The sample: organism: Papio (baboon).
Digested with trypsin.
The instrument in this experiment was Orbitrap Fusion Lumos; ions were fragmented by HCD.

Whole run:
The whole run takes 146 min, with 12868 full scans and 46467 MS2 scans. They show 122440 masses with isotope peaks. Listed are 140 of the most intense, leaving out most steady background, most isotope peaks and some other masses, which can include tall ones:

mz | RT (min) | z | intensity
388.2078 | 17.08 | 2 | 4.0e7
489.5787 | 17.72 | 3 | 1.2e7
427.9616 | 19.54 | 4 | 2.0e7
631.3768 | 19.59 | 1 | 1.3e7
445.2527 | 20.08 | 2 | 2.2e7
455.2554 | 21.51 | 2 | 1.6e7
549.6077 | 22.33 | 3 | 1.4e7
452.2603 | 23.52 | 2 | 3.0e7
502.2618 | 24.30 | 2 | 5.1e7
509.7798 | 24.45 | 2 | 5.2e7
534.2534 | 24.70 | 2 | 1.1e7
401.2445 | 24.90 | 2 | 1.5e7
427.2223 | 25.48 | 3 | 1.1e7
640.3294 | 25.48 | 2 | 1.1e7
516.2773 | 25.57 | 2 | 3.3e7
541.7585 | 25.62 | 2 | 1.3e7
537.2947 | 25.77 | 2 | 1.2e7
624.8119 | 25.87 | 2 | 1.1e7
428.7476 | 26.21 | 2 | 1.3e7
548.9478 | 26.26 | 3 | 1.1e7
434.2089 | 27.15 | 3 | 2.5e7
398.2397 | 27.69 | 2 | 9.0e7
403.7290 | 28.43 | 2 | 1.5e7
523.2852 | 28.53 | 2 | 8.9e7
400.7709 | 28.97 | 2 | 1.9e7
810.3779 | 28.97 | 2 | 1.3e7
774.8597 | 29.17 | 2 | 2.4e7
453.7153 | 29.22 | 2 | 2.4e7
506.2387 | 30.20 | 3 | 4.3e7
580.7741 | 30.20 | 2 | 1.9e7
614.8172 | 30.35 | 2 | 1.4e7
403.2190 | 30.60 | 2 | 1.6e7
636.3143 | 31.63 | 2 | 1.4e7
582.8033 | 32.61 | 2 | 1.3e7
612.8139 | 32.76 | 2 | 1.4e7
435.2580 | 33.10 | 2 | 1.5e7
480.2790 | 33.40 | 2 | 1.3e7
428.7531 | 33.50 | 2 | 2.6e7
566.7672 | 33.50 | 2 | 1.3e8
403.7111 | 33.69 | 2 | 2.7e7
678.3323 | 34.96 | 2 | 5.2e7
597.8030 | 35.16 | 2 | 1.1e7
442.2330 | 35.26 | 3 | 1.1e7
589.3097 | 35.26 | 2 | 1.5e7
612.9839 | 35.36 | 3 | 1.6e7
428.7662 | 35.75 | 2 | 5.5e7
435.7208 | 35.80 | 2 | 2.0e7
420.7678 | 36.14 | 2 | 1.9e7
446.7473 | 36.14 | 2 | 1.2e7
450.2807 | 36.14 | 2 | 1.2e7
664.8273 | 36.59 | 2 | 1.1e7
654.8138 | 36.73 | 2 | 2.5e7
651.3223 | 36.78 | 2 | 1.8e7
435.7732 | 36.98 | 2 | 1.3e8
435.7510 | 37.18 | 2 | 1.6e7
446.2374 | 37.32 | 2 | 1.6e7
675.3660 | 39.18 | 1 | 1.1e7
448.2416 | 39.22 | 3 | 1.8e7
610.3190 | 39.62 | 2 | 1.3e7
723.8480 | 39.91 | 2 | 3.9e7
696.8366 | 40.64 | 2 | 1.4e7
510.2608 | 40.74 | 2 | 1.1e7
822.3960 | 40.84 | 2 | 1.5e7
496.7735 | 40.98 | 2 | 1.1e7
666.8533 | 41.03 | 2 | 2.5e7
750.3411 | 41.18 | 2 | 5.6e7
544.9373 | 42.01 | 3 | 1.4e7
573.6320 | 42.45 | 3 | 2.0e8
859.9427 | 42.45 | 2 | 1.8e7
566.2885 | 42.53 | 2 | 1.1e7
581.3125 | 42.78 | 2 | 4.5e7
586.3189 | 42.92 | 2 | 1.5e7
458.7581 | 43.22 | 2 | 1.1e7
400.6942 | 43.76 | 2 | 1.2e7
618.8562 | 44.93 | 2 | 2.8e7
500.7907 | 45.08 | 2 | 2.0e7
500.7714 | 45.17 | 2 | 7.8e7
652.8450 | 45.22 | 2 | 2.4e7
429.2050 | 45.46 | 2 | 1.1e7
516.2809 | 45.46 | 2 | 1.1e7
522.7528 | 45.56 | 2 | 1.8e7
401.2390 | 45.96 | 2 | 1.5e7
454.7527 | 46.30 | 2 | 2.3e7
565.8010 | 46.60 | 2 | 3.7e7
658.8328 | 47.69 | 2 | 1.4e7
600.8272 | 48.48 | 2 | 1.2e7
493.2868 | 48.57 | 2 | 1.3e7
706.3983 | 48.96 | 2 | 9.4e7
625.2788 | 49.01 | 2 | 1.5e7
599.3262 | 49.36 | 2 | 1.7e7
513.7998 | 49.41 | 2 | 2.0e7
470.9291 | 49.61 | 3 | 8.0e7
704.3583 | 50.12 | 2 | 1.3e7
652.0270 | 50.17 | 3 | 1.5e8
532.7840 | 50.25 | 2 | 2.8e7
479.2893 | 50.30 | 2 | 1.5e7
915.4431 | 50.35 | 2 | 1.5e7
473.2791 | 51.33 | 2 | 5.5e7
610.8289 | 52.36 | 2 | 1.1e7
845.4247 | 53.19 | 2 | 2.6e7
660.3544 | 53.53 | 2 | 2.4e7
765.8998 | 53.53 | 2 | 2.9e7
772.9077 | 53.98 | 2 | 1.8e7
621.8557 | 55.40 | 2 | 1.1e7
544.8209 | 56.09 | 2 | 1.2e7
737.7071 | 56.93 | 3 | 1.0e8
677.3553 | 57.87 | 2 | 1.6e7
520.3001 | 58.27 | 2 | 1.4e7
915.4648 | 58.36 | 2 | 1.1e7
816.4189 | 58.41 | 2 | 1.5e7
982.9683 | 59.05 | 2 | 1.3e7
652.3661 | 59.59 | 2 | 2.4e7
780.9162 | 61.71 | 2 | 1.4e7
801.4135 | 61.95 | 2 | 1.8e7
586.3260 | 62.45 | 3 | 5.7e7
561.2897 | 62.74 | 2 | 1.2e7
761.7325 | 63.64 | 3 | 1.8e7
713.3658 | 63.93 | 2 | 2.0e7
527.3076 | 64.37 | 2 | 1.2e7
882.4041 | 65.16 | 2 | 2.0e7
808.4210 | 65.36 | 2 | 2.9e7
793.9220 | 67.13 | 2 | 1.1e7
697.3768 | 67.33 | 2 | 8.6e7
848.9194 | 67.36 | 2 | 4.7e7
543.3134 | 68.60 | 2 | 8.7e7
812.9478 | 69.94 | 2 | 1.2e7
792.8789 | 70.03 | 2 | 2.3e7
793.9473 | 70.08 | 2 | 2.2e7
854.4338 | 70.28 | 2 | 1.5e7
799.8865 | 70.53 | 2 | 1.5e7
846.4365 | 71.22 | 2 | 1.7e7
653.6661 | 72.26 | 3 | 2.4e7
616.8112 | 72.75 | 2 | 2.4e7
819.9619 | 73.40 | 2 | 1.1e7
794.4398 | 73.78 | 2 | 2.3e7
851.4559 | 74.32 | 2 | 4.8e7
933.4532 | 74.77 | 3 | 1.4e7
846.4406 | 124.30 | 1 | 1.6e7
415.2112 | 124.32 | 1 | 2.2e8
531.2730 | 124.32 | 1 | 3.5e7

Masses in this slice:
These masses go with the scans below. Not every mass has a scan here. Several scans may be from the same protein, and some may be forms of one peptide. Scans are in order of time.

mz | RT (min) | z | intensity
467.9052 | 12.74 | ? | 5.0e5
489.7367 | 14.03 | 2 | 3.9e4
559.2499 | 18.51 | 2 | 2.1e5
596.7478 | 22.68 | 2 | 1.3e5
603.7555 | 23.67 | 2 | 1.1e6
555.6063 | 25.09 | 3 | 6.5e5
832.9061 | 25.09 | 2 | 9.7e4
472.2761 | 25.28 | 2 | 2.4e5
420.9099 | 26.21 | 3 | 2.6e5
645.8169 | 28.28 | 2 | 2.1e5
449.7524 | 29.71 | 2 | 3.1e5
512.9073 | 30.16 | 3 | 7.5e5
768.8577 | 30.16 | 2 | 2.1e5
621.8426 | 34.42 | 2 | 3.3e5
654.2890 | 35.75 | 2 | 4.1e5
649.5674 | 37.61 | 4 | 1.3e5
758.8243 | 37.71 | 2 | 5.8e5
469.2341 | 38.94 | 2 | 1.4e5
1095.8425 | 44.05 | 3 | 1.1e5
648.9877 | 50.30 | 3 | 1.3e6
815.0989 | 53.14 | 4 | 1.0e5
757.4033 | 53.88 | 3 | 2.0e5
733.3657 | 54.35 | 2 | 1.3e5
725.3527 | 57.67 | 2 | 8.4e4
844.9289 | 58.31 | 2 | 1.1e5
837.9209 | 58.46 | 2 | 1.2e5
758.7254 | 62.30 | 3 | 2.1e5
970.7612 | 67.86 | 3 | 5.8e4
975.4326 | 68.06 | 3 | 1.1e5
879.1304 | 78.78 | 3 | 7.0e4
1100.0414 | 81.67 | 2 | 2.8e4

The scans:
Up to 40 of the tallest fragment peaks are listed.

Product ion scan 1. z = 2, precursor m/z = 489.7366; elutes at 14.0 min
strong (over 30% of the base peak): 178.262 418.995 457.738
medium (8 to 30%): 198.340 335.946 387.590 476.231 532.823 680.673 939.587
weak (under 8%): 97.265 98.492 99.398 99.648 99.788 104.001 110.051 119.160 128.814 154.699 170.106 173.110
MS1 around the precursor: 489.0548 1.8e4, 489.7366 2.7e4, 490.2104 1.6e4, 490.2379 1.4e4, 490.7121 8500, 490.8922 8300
Best match: QM(ox)RAEEAK
Match confidence: 0.60
Protein: Pleckstrin homology, MyTH4 and FERM domain containing H1 (PLEKHH1, A0A096NVP2, Papio anubis), if the peptide is right
Fragment matches:
457.738	p-CH4SO(2+)
476.231	y4

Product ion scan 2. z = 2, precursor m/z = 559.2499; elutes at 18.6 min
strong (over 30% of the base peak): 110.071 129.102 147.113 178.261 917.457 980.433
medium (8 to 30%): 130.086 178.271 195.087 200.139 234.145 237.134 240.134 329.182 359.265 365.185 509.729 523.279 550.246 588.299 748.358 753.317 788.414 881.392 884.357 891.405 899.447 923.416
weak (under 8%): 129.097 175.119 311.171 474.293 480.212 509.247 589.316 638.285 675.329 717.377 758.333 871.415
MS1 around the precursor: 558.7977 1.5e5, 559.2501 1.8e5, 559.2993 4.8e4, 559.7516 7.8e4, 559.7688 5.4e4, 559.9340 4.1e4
Best match: HGSNIEDMSK
Match confidence: 0.99
Protein: Acetyl-CoA acetyltransferase 2 (ACAT2, A0A096N1E5, Papio anubis)
Fragment matches:
110.071	imm H
129.102	y1-H2O
130.086	y1-NH3
147.113	y1
195.087	b2
234.145	y2
365.185	y3
480.212	y4
509.247	b5
550.246	p-H2O(2+)
638.285	b6
753.317	b7
884.357	b8
923.416	y8
980.433	y9

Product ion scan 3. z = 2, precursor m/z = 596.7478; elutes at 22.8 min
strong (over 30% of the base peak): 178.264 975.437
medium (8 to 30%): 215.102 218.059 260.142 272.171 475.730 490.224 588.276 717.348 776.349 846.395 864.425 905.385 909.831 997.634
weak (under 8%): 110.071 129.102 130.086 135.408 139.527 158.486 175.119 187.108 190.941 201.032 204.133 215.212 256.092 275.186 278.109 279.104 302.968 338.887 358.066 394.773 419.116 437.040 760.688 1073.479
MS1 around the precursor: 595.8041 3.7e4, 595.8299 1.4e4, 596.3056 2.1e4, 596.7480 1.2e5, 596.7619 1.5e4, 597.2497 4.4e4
Best match: GC(cam)EENLDEAR
Match confidence: 0.99
Protein: Alpha-adducin (ADD1, A0A096NZ36, Papio anubis)
Fragment matches:
175.119	y1
218.059	b2
490.224	y4
717.348	y6
846.395	y7
975.437	y8

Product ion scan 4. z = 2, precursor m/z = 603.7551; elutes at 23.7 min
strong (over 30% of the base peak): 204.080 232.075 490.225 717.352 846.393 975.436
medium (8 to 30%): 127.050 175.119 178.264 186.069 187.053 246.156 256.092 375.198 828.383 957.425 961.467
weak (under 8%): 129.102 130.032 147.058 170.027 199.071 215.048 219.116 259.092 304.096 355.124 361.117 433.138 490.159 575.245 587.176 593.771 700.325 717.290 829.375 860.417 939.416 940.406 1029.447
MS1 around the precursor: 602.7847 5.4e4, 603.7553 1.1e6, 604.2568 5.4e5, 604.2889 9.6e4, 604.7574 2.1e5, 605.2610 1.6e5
Against scan 3, the neutral mass is about 14.01 Da heavier. Shared peaks include scan 3's y1, y4, y6, y7 and y8. Shifted by that mass: scan 3's b2 to 232.075.
Best match: GC(pam)EENLDEAR
Match confidence: 0.90
Protein: Alpha-adducin (ADD1, A0A096NZ36, Papio anubis)
Fragment matches:
175.119	y1
204.080	a2
232.075	b2
246.156	y2
259.092	int EE
304.096	int C(pam)E
361.117	b3
375.198	y3
433.138	int C(pam)EE
490.159	b4
490.225	y4
575.245	y9(2+)
587.176	b5-NH3
700.325	y6-NH3
717.290	b6
717.352	y6
828.383	y7-H2O
829.375	y7-NH3
846.393	y7
957.425	y8-H2O
975.436	y8

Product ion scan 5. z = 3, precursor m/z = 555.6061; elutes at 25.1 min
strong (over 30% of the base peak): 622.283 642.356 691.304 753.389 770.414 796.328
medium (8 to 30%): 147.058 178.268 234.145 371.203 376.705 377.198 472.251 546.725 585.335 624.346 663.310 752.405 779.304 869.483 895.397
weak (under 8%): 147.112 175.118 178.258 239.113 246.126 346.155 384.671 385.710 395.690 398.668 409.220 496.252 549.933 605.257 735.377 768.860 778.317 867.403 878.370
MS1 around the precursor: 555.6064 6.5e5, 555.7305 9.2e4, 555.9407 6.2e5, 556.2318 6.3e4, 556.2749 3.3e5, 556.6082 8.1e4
Best match: KYNTDC(pam)VQGLTHSK
Match confidence: 0.90
Protein: Sodium/potassium-transporting ATPase subunit alpha (ATP1A3, A0A2I3LDI5, Papio anubis)
Fragment matches:
147.112	y1
234.145	y2
239.113	int TH
371.203	y3
376.705	y7-H2O(2+)
377.198	y7-NH3(2+)
385.710	y7(2+)
398.668	b6(2+)
409.220	int GLTH
472.251	y4
549.933	p-NH3(3+)
585.335	y5
605.257	b5-NH3
622.283	b5
624.346	y6-H2O
642.356	y6
752.405	y7-H2O
753.389	y7-NH3
768.860	y13(2+)
770.414	y7
778.317	b6-H2O
779.304	b6-NH3
796.328	b6
867.403	a7
869.483	y8
878.370	b7-NH3
895.397	b7

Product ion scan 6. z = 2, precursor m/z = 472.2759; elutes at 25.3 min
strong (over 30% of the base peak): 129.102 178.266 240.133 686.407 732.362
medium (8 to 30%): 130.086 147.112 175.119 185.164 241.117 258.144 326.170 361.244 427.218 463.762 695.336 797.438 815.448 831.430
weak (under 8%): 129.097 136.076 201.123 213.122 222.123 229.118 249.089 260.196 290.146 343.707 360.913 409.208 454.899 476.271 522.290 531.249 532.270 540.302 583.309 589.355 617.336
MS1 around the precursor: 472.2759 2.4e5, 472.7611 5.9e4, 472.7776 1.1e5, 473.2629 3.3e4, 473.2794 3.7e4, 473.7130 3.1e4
Best match: KEPLDTLK
Match confidence: 0.99
Protein: Mitochondrial amidoxime reducing component 2 (MTARC2, A0A096MMN6, Papio anubis)
Fragment matches:
129.102	y1-H2O
130.086	y1-NH3
147.112	y1
201.123	int LD-CO
229.118	int LD
240.133	b2-H2O
241.117	b2-NH3
258.144	b2
260.196	y2
326.170	int PLD
343.707	y6(2+)
361.244	y3
427.218	int PLDT
463.762	p-NH3(2+)
476.271	y4
540.302	int PLDTL
583.309	b5
589.355	y5
686.407	y6
797.438	b7
815.448	y7

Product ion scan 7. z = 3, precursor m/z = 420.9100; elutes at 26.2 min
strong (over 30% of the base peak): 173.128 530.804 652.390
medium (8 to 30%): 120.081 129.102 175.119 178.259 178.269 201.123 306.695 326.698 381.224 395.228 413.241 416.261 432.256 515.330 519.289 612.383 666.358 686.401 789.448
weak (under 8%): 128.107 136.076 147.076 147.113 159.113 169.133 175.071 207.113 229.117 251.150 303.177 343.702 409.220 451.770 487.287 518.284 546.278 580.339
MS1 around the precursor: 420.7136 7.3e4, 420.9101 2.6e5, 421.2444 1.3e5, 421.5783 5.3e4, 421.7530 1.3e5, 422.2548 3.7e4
Best match: TVSALHHVLQR
Match confidence: 0.99
Protein: Pyridoxal kinase (RRP1B, A0A096NIL7, Papio anubis)
Fragment matches:
173.128	a2
175.119	y1
201.123	b2
251.150	int LH
303.177	y2
326.698	y5(2+)
395.228	y6(2+)
409.220	int SALH
416.261	y3
451.770	y7(2+)
487.287	y8(2+)
515.330	y4
530.804	y9(2+)
580.339	y10(2+)
652.390	y5
789.448	y6

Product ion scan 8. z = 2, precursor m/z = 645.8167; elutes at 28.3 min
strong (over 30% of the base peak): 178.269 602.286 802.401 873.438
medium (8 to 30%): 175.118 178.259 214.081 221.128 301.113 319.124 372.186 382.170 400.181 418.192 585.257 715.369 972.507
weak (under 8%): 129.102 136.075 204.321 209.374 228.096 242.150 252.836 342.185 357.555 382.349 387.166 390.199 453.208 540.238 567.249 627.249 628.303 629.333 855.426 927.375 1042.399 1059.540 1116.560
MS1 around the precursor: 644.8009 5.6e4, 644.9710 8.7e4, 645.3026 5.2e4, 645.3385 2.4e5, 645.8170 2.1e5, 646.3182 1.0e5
Best match: SSGSVASLPQSDR
Match confidence: 0.99
Protein: CLIP-associating protein 1 (CLASP2, A0A2I3MS40, Papio anubis)
Fragment matches:
175.118	y1
214.081	b3-H2O
301.113	b4-H2O
319.124	b4
390.199	a5
400.181	b5-H2O
418.192	b5
585.257	y5-NH3
602.286	y5
715.369	y6
802.401	y7
855.426	y8-H2O
873.438	y8
972.507	y9
1059.540	y10
1116.560	y11

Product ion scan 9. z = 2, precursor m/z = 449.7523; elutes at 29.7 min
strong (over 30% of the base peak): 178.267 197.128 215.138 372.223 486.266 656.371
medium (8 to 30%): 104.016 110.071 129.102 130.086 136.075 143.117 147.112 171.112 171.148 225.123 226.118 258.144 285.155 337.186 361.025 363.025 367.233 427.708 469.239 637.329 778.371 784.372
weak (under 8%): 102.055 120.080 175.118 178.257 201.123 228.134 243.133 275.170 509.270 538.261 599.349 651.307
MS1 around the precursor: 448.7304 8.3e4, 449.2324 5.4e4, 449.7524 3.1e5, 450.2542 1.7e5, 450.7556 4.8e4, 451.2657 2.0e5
Best match: ELGLNPQK
Match confidence: 0.99
Protein: Acetyl-CoA acetyltransferase 2 (ACAT2, A0A096N1E5, Papio anubis)
Fragment matches:
102.055	a1
129.102	y1-H2O
130.086	y1-NH3
143.117	int LG-CO
147.112	y1
171.112	int LG
215.138	a2
225.123	b2-H2O
226.118	int PQ
228.134	int LN
243.133	b2
258.144	y2-NH3
275.170	y2
285.155	int GLN
372.223	y3
469.239	y4-NH3
486.266	y4
509.270	b5-H2O
599.349	y5
656.371	y6

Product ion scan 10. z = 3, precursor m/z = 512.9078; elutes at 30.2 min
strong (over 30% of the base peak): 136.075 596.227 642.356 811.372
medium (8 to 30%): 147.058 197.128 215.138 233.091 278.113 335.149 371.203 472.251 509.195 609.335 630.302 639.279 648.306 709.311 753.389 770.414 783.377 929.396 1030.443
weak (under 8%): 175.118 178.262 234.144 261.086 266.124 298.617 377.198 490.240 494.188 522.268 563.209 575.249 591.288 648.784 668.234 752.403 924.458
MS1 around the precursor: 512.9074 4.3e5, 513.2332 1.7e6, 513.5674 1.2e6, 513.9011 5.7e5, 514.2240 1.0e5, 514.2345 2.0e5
Relative to scan 5, this peptide measures about 128.09 Da lighter. Recurring here: scan 5's y2, y3, y4, y6 and y7. Moved by the same mass: that scan's b5 to 494.188 (b4 here), b6 to 668.234 (b5 here).
Best match: YNTDC(pam)VQGLTHSK
Match confidence: 0.90
Protein: Sodium/potassium-transporting ATPase subunit alpha (ATP1A3, A0A2I3LDI5, Papio anubis)
Fragment matches:
136.075	imm Y
234.144	y2
261.086	b2-NH3
278.113	b2
371.203	y3
377.198	y7-NH3(2+)
472.251	y4
494.188	b4
522.268	y9(2+)
630.302	y11(2+)
642.356	y6
668.234	b5
752.403	y7-H2O
753.389	y7-NH3
770.414	y7

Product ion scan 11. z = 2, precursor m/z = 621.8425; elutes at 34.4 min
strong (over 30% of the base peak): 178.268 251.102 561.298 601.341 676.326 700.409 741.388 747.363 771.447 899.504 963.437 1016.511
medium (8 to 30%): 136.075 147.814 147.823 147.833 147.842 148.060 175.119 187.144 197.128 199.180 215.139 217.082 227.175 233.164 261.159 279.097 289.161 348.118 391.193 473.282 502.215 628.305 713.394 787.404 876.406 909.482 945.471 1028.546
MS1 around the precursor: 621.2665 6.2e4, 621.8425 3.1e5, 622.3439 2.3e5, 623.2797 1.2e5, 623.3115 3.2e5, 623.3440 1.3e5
Best match: LTEQAVQAINR
Match confidence: 0.99
Protein: Serine/threonine-protein phosphatase CPPED1 (CPPED1, A0A096NLS5, Papio anubis)
Fragment matches:
175.119	y1
187.144	a2
197.128	b2-H2O
215.139	b2
289.161	y2
473.282	y4
601.341	y5
700.409	y6
771.447	y7
899.504	y8
1028.546	y9
Probably mixed in: DYSEADGLSER, charge 2, m/z 621.27; its peaks: b2 279.097, y3 391.193, y5 561.298, y6 676.326, y7 747.363, y8 876.406, y9 963.437

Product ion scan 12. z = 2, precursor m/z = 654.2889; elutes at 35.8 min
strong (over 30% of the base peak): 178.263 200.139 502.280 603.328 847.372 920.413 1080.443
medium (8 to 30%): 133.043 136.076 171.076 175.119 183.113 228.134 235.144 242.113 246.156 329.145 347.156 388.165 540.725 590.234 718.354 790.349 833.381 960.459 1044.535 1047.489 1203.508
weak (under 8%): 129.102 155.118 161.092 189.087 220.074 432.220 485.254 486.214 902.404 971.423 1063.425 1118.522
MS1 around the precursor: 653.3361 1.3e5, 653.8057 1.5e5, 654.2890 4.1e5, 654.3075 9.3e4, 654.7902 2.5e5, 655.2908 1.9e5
Best match: NLC(cam)SDDTPMVR
Match confidence: 0.99
Protein: Protein phosphatase 2 scaffold subunit Aalpha (PPP2R1A, A0A0A0MWP4, Papio anubis)
Fragment matches:
133.043	imm C(cam)
175.119	y1
200.139	a2
228.134	b2
388.165	b3
485.254	y4-NH3
502.280	y4
540.725	y9(2+)
603.328	y5
718.354	y6
833.381	y7
902.404	y8-H2O
920.413	y8
1063.425	y9-NH3
1080.443	y9

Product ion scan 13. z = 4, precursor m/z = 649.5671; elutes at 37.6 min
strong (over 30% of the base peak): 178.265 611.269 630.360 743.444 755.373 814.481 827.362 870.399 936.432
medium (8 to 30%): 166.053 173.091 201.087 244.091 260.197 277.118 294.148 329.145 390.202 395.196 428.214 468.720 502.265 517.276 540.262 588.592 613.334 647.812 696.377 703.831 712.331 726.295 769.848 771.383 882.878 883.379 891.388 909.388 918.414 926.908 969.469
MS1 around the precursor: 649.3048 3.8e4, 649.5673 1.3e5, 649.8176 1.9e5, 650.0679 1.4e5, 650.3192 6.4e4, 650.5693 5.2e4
Best match: KPYQLIAQDN(deam)ETEKPIDSETKM(ox)
Match confidence: 0.98
Protein: Amino acid transporter (SLC1A3, A0A2I3LY38, Papio anubis)
Fragment matches:
166.053	y1
244.091	int QD
294.148	y2
395.196	y3
428.214	int IAQD
468.720	y8(2+)
502.265	int PYQL
517.276	b4
611.269	y5
613.334	b5-NH3
630.360	b5
647.812	y11(2+)
712.331	y12(2+)
726.295	y6
743.444	b6
769.848	y13(2+)
814.481	b7
827.362	y14(2+)
882.878	y15-NH3(2+)
883.379	y15-NH3(2+) 13C
891.388	y15(2+)
926.908	y16(2+)
936.432	y8

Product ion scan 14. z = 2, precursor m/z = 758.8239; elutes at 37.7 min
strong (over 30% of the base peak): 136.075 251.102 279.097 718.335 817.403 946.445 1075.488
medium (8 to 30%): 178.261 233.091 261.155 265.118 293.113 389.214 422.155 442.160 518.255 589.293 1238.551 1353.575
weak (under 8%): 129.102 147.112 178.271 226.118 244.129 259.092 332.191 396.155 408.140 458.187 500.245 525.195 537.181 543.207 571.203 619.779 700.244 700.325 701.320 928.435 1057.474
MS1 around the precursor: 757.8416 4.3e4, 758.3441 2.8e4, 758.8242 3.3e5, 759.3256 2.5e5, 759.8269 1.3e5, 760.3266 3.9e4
Best match: YDYEEVEAEGANK
Match confidence: 0.99
Protein: Phosphoglucomutase-1 (A0A2I3N9B2, Papio anubis)
Fragment matches:
129.102	y1-H2O
136.075	imm Y
147.112	y1
244.129	y2-NH3
251.102	a2
259.092	int EE
261.155	y2
265.118	int YE-CO
279.097	b2
293.113	int YE
332.191	y3
389.214	y4
408.140	int DYE
422.155	int YEE
442.160	b3
500.245	y5-H2O
518.255	y5
537.181	int DYEE
543.207	a4
571.203	b4
589.293	y6
619.779	y11(2+)
700.244	b5
700.325	y7-H2O
718.335	y7
817.403	y8
928.435	y9-H2O
946.445	y9
1057.474	y10-H2O
1075.488	y10
1238.551	y11
1353.575	y12

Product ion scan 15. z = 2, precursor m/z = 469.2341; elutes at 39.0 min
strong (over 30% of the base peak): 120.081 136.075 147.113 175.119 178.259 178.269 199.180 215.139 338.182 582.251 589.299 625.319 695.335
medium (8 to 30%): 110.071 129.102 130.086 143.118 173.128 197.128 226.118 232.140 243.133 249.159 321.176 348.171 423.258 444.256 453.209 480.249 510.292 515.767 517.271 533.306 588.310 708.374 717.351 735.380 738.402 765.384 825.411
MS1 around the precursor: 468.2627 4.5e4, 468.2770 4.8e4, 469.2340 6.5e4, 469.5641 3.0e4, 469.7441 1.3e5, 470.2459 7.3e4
Best match: ELLEDYR
Match confidence: 0.95
Protein: YjeF N-terminal domain-containing protein 3 (YJEFN3, A0A2I3MDI3, Papio anubis)
Fragment matches:
136.075	imm Y
175.119	y1
215.139	a2
243.133	b2
338.182	y2
348.171	y5(2+)
453.209	y3
582.251	y4
695.335	y5

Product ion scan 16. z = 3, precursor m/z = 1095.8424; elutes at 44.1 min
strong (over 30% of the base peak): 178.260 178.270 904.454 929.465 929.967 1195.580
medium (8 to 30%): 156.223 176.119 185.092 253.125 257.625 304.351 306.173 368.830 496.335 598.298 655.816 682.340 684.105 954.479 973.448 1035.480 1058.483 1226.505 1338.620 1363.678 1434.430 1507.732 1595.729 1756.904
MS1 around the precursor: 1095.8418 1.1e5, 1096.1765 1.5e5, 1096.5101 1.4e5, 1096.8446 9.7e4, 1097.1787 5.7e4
Best match: (ac)-AAPSPSGGGGSGGGSGSGTPGPVGSPAPGHPAVSSMQGK
Match confidence: 0.60
Protein: Dual specificity mitogen-activated protein kinase kinase 4 (MAP2K4, A0A096P2Y5, Papio anubis), if the peptide is right
Fragment matches:
185.092	b2
598.298	y12(2+)
682.340	y14(2+)
904.454	y9
929.465	y20(2+)
929.967	y20(2+) 13C
1195.580	y12
1338.620	y32(2+)
1363.678	y14
1507.732	y16

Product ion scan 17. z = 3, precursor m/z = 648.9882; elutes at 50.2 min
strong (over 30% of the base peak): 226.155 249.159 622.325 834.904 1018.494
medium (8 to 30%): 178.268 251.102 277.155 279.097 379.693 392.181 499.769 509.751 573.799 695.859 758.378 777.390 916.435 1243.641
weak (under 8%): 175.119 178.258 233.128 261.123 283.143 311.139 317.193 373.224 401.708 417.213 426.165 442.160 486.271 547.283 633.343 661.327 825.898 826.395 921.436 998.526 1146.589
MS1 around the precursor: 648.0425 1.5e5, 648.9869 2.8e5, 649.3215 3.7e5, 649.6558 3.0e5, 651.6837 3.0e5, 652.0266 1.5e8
Best match: LYDYFPKPYPNTEAAR
Match confidence: 0.99
Protein: Cytochrome c1, heme protein, mitochondrial (CYC1, A0A8I5NVF4, Papio anubis)
Fragment matches:
175.119	y1
226.155	int PK
233.128	int PY-CO
249.159	a2
251.102	int YD-CO
261.123	int PY
277.155	b2
279.097	int YD
283.143	int YF-CO
311.139	int YF
317.193	y3
373.224	int FPK
379.693	y7(2+)
392.181	b3
426.165	int DYF
442.160	int YDY
486.271	int PKPY
509.751	y9(2+)
547.283	y5
573.799	y10(2+)
622.325	y11(2+)
661.327	y6
695.859	y12(2+)
758.378	y7
777.390	y13(2+)
825.898	y14-H2O(2+)
826.395	y14-NH3(2+)
834.904	y14(2+)
916.435	y15(2+)
921.436	y8
1018.494	y9
1146.589	y10
1243.641	y11

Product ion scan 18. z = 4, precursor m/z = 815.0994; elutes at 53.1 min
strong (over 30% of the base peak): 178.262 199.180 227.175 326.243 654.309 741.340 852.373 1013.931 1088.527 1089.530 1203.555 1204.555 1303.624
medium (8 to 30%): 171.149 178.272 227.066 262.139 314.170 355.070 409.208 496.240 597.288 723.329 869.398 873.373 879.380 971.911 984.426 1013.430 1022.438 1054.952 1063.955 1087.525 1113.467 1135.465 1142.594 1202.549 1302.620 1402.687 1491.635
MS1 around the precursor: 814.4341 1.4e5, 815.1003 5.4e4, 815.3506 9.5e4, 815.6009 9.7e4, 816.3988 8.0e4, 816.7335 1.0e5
Best match: MTVAHM(ox)WFDNQIHEADTTEDQSGTSFDK
Match confidence: 0.50
Close rivals: M(ox)TVAHMWFDNQIHEADTTEDQSGTSFDK, probability 0.40
These differ only in where the modification sits.
Protein: Sodium/potassium-transporting ATPase subunit alpha (ATP1A3, A0A2I3LDI5, Papio anubis)
Fragment matches (first sequence):
262.139	y2
409.208	y3
496.240	y4
597.288	y5
654.309	y6
723.329	y7-H2O
741.340	y7
852.373	y8-NH3
869.398	y8
873.373	b7
971.911	b16(2+)
984.426	y9
1013.430	b17-H2O(2+)
1013.931	b17-NH3(2+)
1022.438	b17(2+)
1063.955	b18-H2O(2+)
1113.467	y10
1135.465	b9

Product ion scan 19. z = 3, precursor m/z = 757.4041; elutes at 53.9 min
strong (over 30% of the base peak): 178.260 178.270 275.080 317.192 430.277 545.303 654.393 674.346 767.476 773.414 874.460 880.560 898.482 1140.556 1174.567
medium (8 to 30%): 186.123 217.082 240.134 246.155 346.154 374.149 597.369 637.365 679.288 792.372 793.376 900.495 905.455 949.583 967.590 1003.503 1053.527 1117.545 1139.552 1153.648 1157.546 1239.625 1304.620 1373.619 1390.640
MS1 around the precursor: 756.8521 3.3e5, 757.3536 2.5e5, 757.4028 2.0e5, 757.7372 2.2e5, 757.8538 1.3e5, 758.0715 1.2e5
Best match: AIAK(cam)GVGIISEGNETVEDIAAR
Match confidence: 0.45
Close rivals: (cam)-AIAKGVGIISEGNETVEDIAAR, probability 0.20
These differ only in where the modification sits.
Protein: Sodium/potassium-transporting ATPase subunit alpha (ATP1A3, A0A2I3LDI5, Papio anubis), if the peptide is right
Fragment matches (first sequence):
217.082	int SE
246.155	y2
317.192	y3
430.277	y4
545.303	y5
597.369	b6
637.365	b7-NH3
654.393	b7
674.346	y6
767.476	b8
773.414	y7
874.460	y8
880.560	b9
949.583	b10-H2O
967.590	b10
1003.503	y9
1117.545	y10
1153.648	b12
1157.546	y11-NH3
1174.567	y11
1373.619	y13-NH3
1390.640	y13

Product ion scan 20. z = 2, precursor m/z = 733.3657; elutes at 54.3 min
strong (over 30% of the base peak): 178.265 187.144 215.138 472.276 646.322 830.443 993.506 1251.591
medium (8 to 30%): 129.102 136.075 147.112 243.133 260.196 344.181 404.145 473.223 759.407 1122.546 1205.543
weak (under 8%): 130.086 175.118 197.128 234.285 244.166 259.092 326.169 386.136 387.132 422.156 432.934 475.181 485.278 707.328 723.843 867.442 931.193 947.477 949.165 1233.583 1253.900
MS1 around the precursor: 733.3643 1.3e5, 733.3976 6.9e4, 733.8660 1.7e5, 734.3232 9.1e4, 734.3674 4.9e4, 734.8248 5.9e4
Best match: TIEEYAIC(pam)PDLK
Match confidence: 0.90
Protein: Phosphoglucomutase-1 (A0A2I3N9B2, Papio anubis)
Fragment matches:
129.102	y1-H2O
130.086	y1-NH3
136.075	imm Y
147.112	y1
187.144	a2
197.128	b2-H2O
215.138	b2
243.133	int IE
259.092	int EE
260.196	y2
326.169	b3-H2O
344.181	b3
387.132	int C(pam)PD
404.145	int EEY-H2O
422.156	int EEY
472.276	y4
473.223	b4
646.322	y5
707.328	b6
759.407	y6
830.443	y7
993.506	y8
1122.546	y9
1233.583	y10-H2O
1251.591	y10

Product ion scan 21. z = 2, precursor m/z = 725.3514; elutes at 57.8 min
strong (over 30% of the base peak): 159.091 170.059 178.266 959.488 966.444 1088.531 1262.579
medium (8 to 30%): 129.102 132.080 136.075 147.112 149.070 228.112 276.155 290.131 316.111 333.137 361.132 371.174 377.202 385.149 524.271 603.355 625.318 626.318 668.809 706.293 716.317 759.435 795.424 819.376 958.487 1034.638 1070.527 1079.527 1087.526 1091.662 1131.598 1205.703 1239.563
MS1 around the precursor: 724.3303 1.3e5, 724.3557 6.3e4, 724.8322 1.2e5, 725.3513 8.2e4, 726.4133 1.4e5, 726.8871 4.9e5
Best match: LPC(cam)IFIC(cam)E(me)NNR
Match confidence: 0.80
Close rivals: LPC(cam)IFIC(cam)ENNR(me), probability 0.05
These differ only in where the modification sits.
Protein: Pyruvate dehydrogenase E1 component subunit alpha (PDHA1, A0A2I3N475, Papio anubis)
Fragment matches (first sequence):
371.174	b3
668.809	y10(2+)
706.293	y5
819.376	y6
966.444	y7
1079.527	y8
1239.563	y9

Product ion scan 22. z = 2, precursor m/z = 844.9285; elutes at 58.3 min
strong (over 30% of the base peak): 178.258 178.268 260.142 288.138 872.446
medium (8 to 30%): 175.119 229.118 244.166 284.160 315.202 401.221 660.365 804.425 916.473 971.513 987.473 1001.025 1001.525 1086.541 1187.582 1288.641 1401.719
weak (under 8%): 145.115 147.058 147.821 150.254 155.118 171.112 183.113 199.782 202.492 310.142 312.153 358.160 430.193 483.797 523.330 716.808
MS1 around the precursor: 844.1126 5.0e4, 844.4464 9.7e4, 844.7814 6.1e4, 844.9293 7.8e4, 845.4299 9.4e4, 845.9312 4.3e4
Best match: C(pam)ILTTVDPDTGVIDR
Match confidence: 0.75
Protein: Mitochondrial amidoxime reducing component 2 (MTARC2, A0A096MMN6, Papio anubis), if the peptide is right
Fragment matches:
147.058	a1
175.119	y1
229.118	int ID
260.142	a2
288.138	b2
312.153	int VDP
401.221	b3
660.365	y6
872.446	y8
987.473	y9
1086.541	y10
1288.641	y12
1401.719	y13

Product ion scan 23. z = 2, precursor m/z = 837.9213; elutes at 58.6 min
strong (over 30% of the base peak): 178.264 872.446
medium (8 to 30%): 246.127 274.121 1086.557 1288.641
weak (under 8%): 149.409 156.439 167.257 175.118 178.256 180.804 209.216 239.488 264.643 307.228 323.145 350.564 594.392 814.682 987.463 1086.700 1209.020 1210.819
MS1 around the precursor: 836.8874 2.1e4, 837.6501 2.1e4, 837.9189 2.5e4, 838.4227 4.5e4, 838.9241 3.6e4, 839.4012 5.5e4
Best match: C(cam)ILTTVDPDTGVIDR
Match confidence: 0.90
Protein: Mitochondrial amidoxime reducing component 2 (MTARC2, A0A096MMN6, Papio anubis)
Fragment matches:
175.118	y1
246.127	a2
274.121	b2
872.446	y8
987.463	y9
1086.557	y10
1288.641	y12

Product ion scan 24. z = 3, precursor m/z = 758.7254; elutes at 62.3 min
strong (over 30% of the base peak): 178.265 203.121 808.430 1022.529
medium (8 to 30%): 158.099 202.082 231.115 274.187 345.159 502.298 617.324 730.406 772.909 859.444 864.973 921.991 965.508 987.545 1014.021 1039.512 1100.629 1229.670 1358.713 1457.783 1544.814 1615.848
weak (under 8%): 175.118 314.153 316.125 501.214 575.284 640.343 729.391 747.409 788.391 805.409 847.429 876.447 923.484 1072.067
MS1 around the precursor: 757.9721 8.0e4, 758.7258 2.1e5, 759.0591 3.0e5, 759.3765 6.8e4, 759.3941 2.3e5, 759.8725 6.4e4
Best match: MVNSNLASVEELKEIDVEVR
Match confidence: 0.99
Protein: Pyruvate dehydrogenase E1 component subunit alpha (PDHA1, A0A2I3N475, Papio anubis)
Fragment matches:
175.118	y1
202.082	int NS
203.121	a2
231.115	b2
274.187	y2
316.125	int NSN
345.159	b3
502.298	y4
617.324	y5
729.391	y12(2+)
730.406	y6
772.909	y13(2+)
808.430	y14(2+)
859.444	y7
864.973	y15(2+)
921.991	y16(2+)
965.508	y17(2+)
987.545	y8
1014.021	y18-NH3(2+)
1022.529	y18(2+)
1072.067	y19(2+)
1100.629	y9
1229.670	y10
1358.713	y11
1457.783	y12
1544.814	y13
1615.848	y14

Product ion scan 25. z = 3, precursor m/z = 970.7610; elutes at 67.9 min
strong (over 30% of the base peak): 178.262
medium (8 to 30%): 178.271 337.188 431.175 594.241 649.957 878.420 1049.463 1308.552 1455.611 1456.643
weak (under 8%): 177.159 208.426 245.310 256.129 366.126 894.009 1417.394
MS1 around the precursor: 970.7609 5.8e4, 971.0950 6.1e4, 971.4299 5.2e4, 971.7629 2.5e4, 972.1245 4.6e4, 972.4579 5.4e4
Best match: YSDVEVPASVTGYSFGSDGDSGTC(cam)SPLR
Match confidence: 0.60
Protein: Alpha-adducin (ADD1, A0A096NZ36, Papio anubis), if the peptide is right
Fragment matches:
256.129	int PAS
366.126	b3
431.175	int SDVE
594.241	b5
1049.463	y10
1308.552	y13
1455.611	y14

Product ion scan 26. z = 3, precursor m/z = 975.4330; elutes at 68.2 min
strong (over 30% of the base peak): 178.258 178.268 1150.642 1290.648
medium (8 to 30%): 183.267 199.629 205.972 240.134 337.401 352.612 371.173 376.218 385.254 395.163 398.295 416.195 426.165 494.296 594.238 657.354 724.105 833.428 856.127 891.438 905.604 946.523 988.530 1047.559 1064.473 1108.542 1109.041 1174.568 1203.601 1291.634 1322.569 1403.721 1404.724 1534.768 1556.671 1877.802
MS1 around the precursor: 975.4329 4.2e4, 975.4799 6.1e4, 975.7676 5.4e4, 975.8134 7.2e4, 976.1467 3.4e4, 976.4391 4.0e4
Best match: YSDVEVPASVTGYSFGSDGDSGTC(pam)SPLR
Match confidence: 0.35
Protein: Alpha-adducin (ADD1, A0A096NZ36, Papio anubis), if the peptide is right
Fragment matches:
385.254	y3
594.238	b5
891.438	y8
1322.569	y13
1556.671	y15
1877.802	y18

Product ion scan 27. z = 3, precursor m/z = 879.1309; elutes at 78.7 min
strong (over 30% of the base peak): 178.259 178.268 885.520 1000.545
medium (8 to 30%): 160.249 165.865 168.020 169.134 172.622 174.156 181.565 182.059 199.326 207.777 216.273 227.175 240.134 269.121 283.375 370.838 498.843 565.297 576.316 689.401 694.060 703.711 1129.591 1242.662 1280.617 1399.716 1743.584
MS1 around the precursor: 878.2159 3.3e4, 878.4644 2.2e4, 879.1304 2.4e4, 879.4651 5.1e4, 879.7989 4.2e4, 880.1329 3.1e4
Best match: EKPWVDQNSPVLLEDPVLC(pam)ALAK
Match confidence: 0.35
Protein: Aldo-keto reductase family 1 member C1 (AKR1C1, A0A2I3LFF3, Papio anubis), if the peptide is right
Fragment matches:
240.134	b2-H2O
565.297	y10(2+)
576.316	y5
689.401	y6
885.520	y8
1000.545	y9
1129.591	y10
1242.662	y11
1280.617	b11

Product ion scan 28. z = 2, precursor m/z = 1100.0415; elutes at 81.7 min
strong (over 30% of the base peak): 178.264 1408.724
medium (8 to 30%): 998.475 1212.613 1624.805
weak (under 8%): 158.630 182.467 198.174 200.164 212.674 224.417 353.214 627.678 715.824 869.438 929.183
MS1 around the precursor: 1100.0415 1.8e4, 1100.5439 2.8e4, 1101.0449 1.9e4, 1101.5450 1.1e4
Best match: AVAGEFSEPVTLETPAFMFR
Match confidence: 0.90
Protein: Fibronectin type III and SPRY domain-containing protein 1 (FSD1, A0A0A0MVS0, Papio anubis)
Fragment matches:
869.438	y7
998.475	y8
1212.613	y10
1408.724	y12
1624.805	y14

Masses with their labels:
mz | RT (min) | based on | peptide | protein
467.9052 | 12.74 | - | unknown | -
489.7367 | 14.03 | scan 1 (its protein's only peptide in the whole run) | QM(ox)RAEEAK (uncertain) | PLEKHH1, if the peptide is right (rests on one peptide)
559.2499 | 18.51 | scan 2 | HGSNIEDMSK | ACAT2
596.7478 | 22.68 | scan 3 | GC(cam)EENLDEAR | ADD1
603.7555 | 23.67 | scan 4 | GC(pam)EENLDEAR | ADD1
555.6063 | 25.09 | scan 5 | KYNTDC(pam)VQGLTHSK | ATP1A3
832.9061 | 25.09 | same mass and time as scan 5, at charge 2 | KYNTDC(pam)VQGLTHSK | ATP1A3
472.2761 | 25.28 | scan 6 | KEPLDTLK | MTARC2
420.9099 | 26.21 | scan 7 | TVSALHHVLQR | RRP1B
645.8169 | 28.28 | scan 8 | SSGSVASLPQSDR | CLASP2
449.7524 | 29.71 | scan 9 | ELGLNPQK | ACAT2
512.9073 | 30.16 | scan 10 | YNTDC(pam)VQGLTHSK | ATP1A3
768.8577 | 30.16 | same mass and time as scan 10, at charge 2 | YNTDC(pam)VQGLTHSK | ATP1A3
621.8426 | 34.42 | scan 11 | LTEQAVQAINR | CPPED1
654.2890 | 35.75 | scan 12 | NLC(cam)SDDTPMVR | PPP2R1A
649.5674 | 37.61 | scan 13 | KPYQLIAQDN(deam)ETEKPIDSETKM(ox) | SLC1A3
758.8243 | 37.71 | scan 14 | YDYEEVEAEGANK | Phosphoglucomutase-1 (A0A2I3N9B2)
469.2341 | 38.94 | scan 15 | ELLEDYR | YJEFN3
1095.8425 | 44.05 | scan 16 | (ac)-AAPSPSGGGGSGGGSGSGTPGPVGSPAPGHPAVSSMQGK (uncertain) | MAP2K4, if the peptide is right
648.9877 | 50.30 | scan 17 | LYDYFPKPYPNTEAAR | CYC1
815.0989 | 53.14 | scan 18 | MTVAHM(ox)WFDNQIHEADTTEDQSGTSFDK (site uncertain) | ATP1A3
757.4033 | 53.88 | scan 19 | AIAK(cam)GVGIISEGNETVEDIAAR (only a guess) | ATP1A3, if the peptide is right
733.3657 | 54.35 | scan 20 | TIEEYAIC(pam)PDLK | Phosphoglucomutase-1 (A0A2I3N9B2)
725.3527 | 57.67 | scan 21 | LPC(cam)IFIC(cam)E(me)NNR (site uncertain) | PDHA1
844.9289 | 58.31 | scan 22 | C(pam)ILTTVDPDTGVIDR (uncertain) | MTARC2, if the peptide is right
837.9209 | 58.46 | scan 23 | C(cam)ILTTVDPDTGVIDR | MTARC2
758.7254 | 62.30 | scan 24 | MVNSNLASVEELKEIDVEVR | PDHA1
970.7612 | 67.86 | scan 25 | YSDVEVPASVTGYSFGSDGDSGTC(cam)SPLR (uncertain) | ADD1, if the peptide is right
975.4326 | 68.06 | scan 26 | YSDVEVPASVTGYSFGSDGDSGTC(pam)SPLR (only a guess) | ADD1, if the peptide is right
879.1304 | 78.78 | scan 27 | EKPWVDQNSPVLLEDPVLC(pam)ALAK (only a guess) | AKR1C1, if the peptide is right
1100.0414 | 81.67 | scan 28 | AVAGEFSEPVTLETPAFMFR | FSD1

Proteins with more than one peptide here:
- Scans 2 and 9: 2 peptides of Acetyl-CoA acetyltransferase 2 (ACAT2, A0A096N1E5, Papio anubis). These scans cover residues 224-233 and 334-341 of its 397 residues.
- Scans 5, 10 and 18: 3 peptides of Sodium/potassium-transporting ATPase subunit alpha (ATP1A3, A0A2I3LDI5, Papio anubis). These scans cover residues 57-70 and 389-416 of its 1026 residues. Scan 19 may belong here too.
- Scans 6 and 23: 2 peptides of Mitochondrial amidoxime reducing component 2 (MTARC2, A0A096MMN6, Papio anubis). These scans cover residues 272-294 of its 335 residues. Scan 22 may belong here too.
- Scans 14 and 20: 2 peptides of Phosphoglucomutase-1 (A0A2I3N9B2, Papio anubis). These scans cover residues 153-164 and 428-440 of its 585 residues.
- Scans 21 and 24: 2 peptides of Pyruvate dehydrogenase E1 component subunit alpha (PDHA1, A0A2I3N475, Papio anubis). These scans cover residues 252-262 and 360-379 of its 426 residues.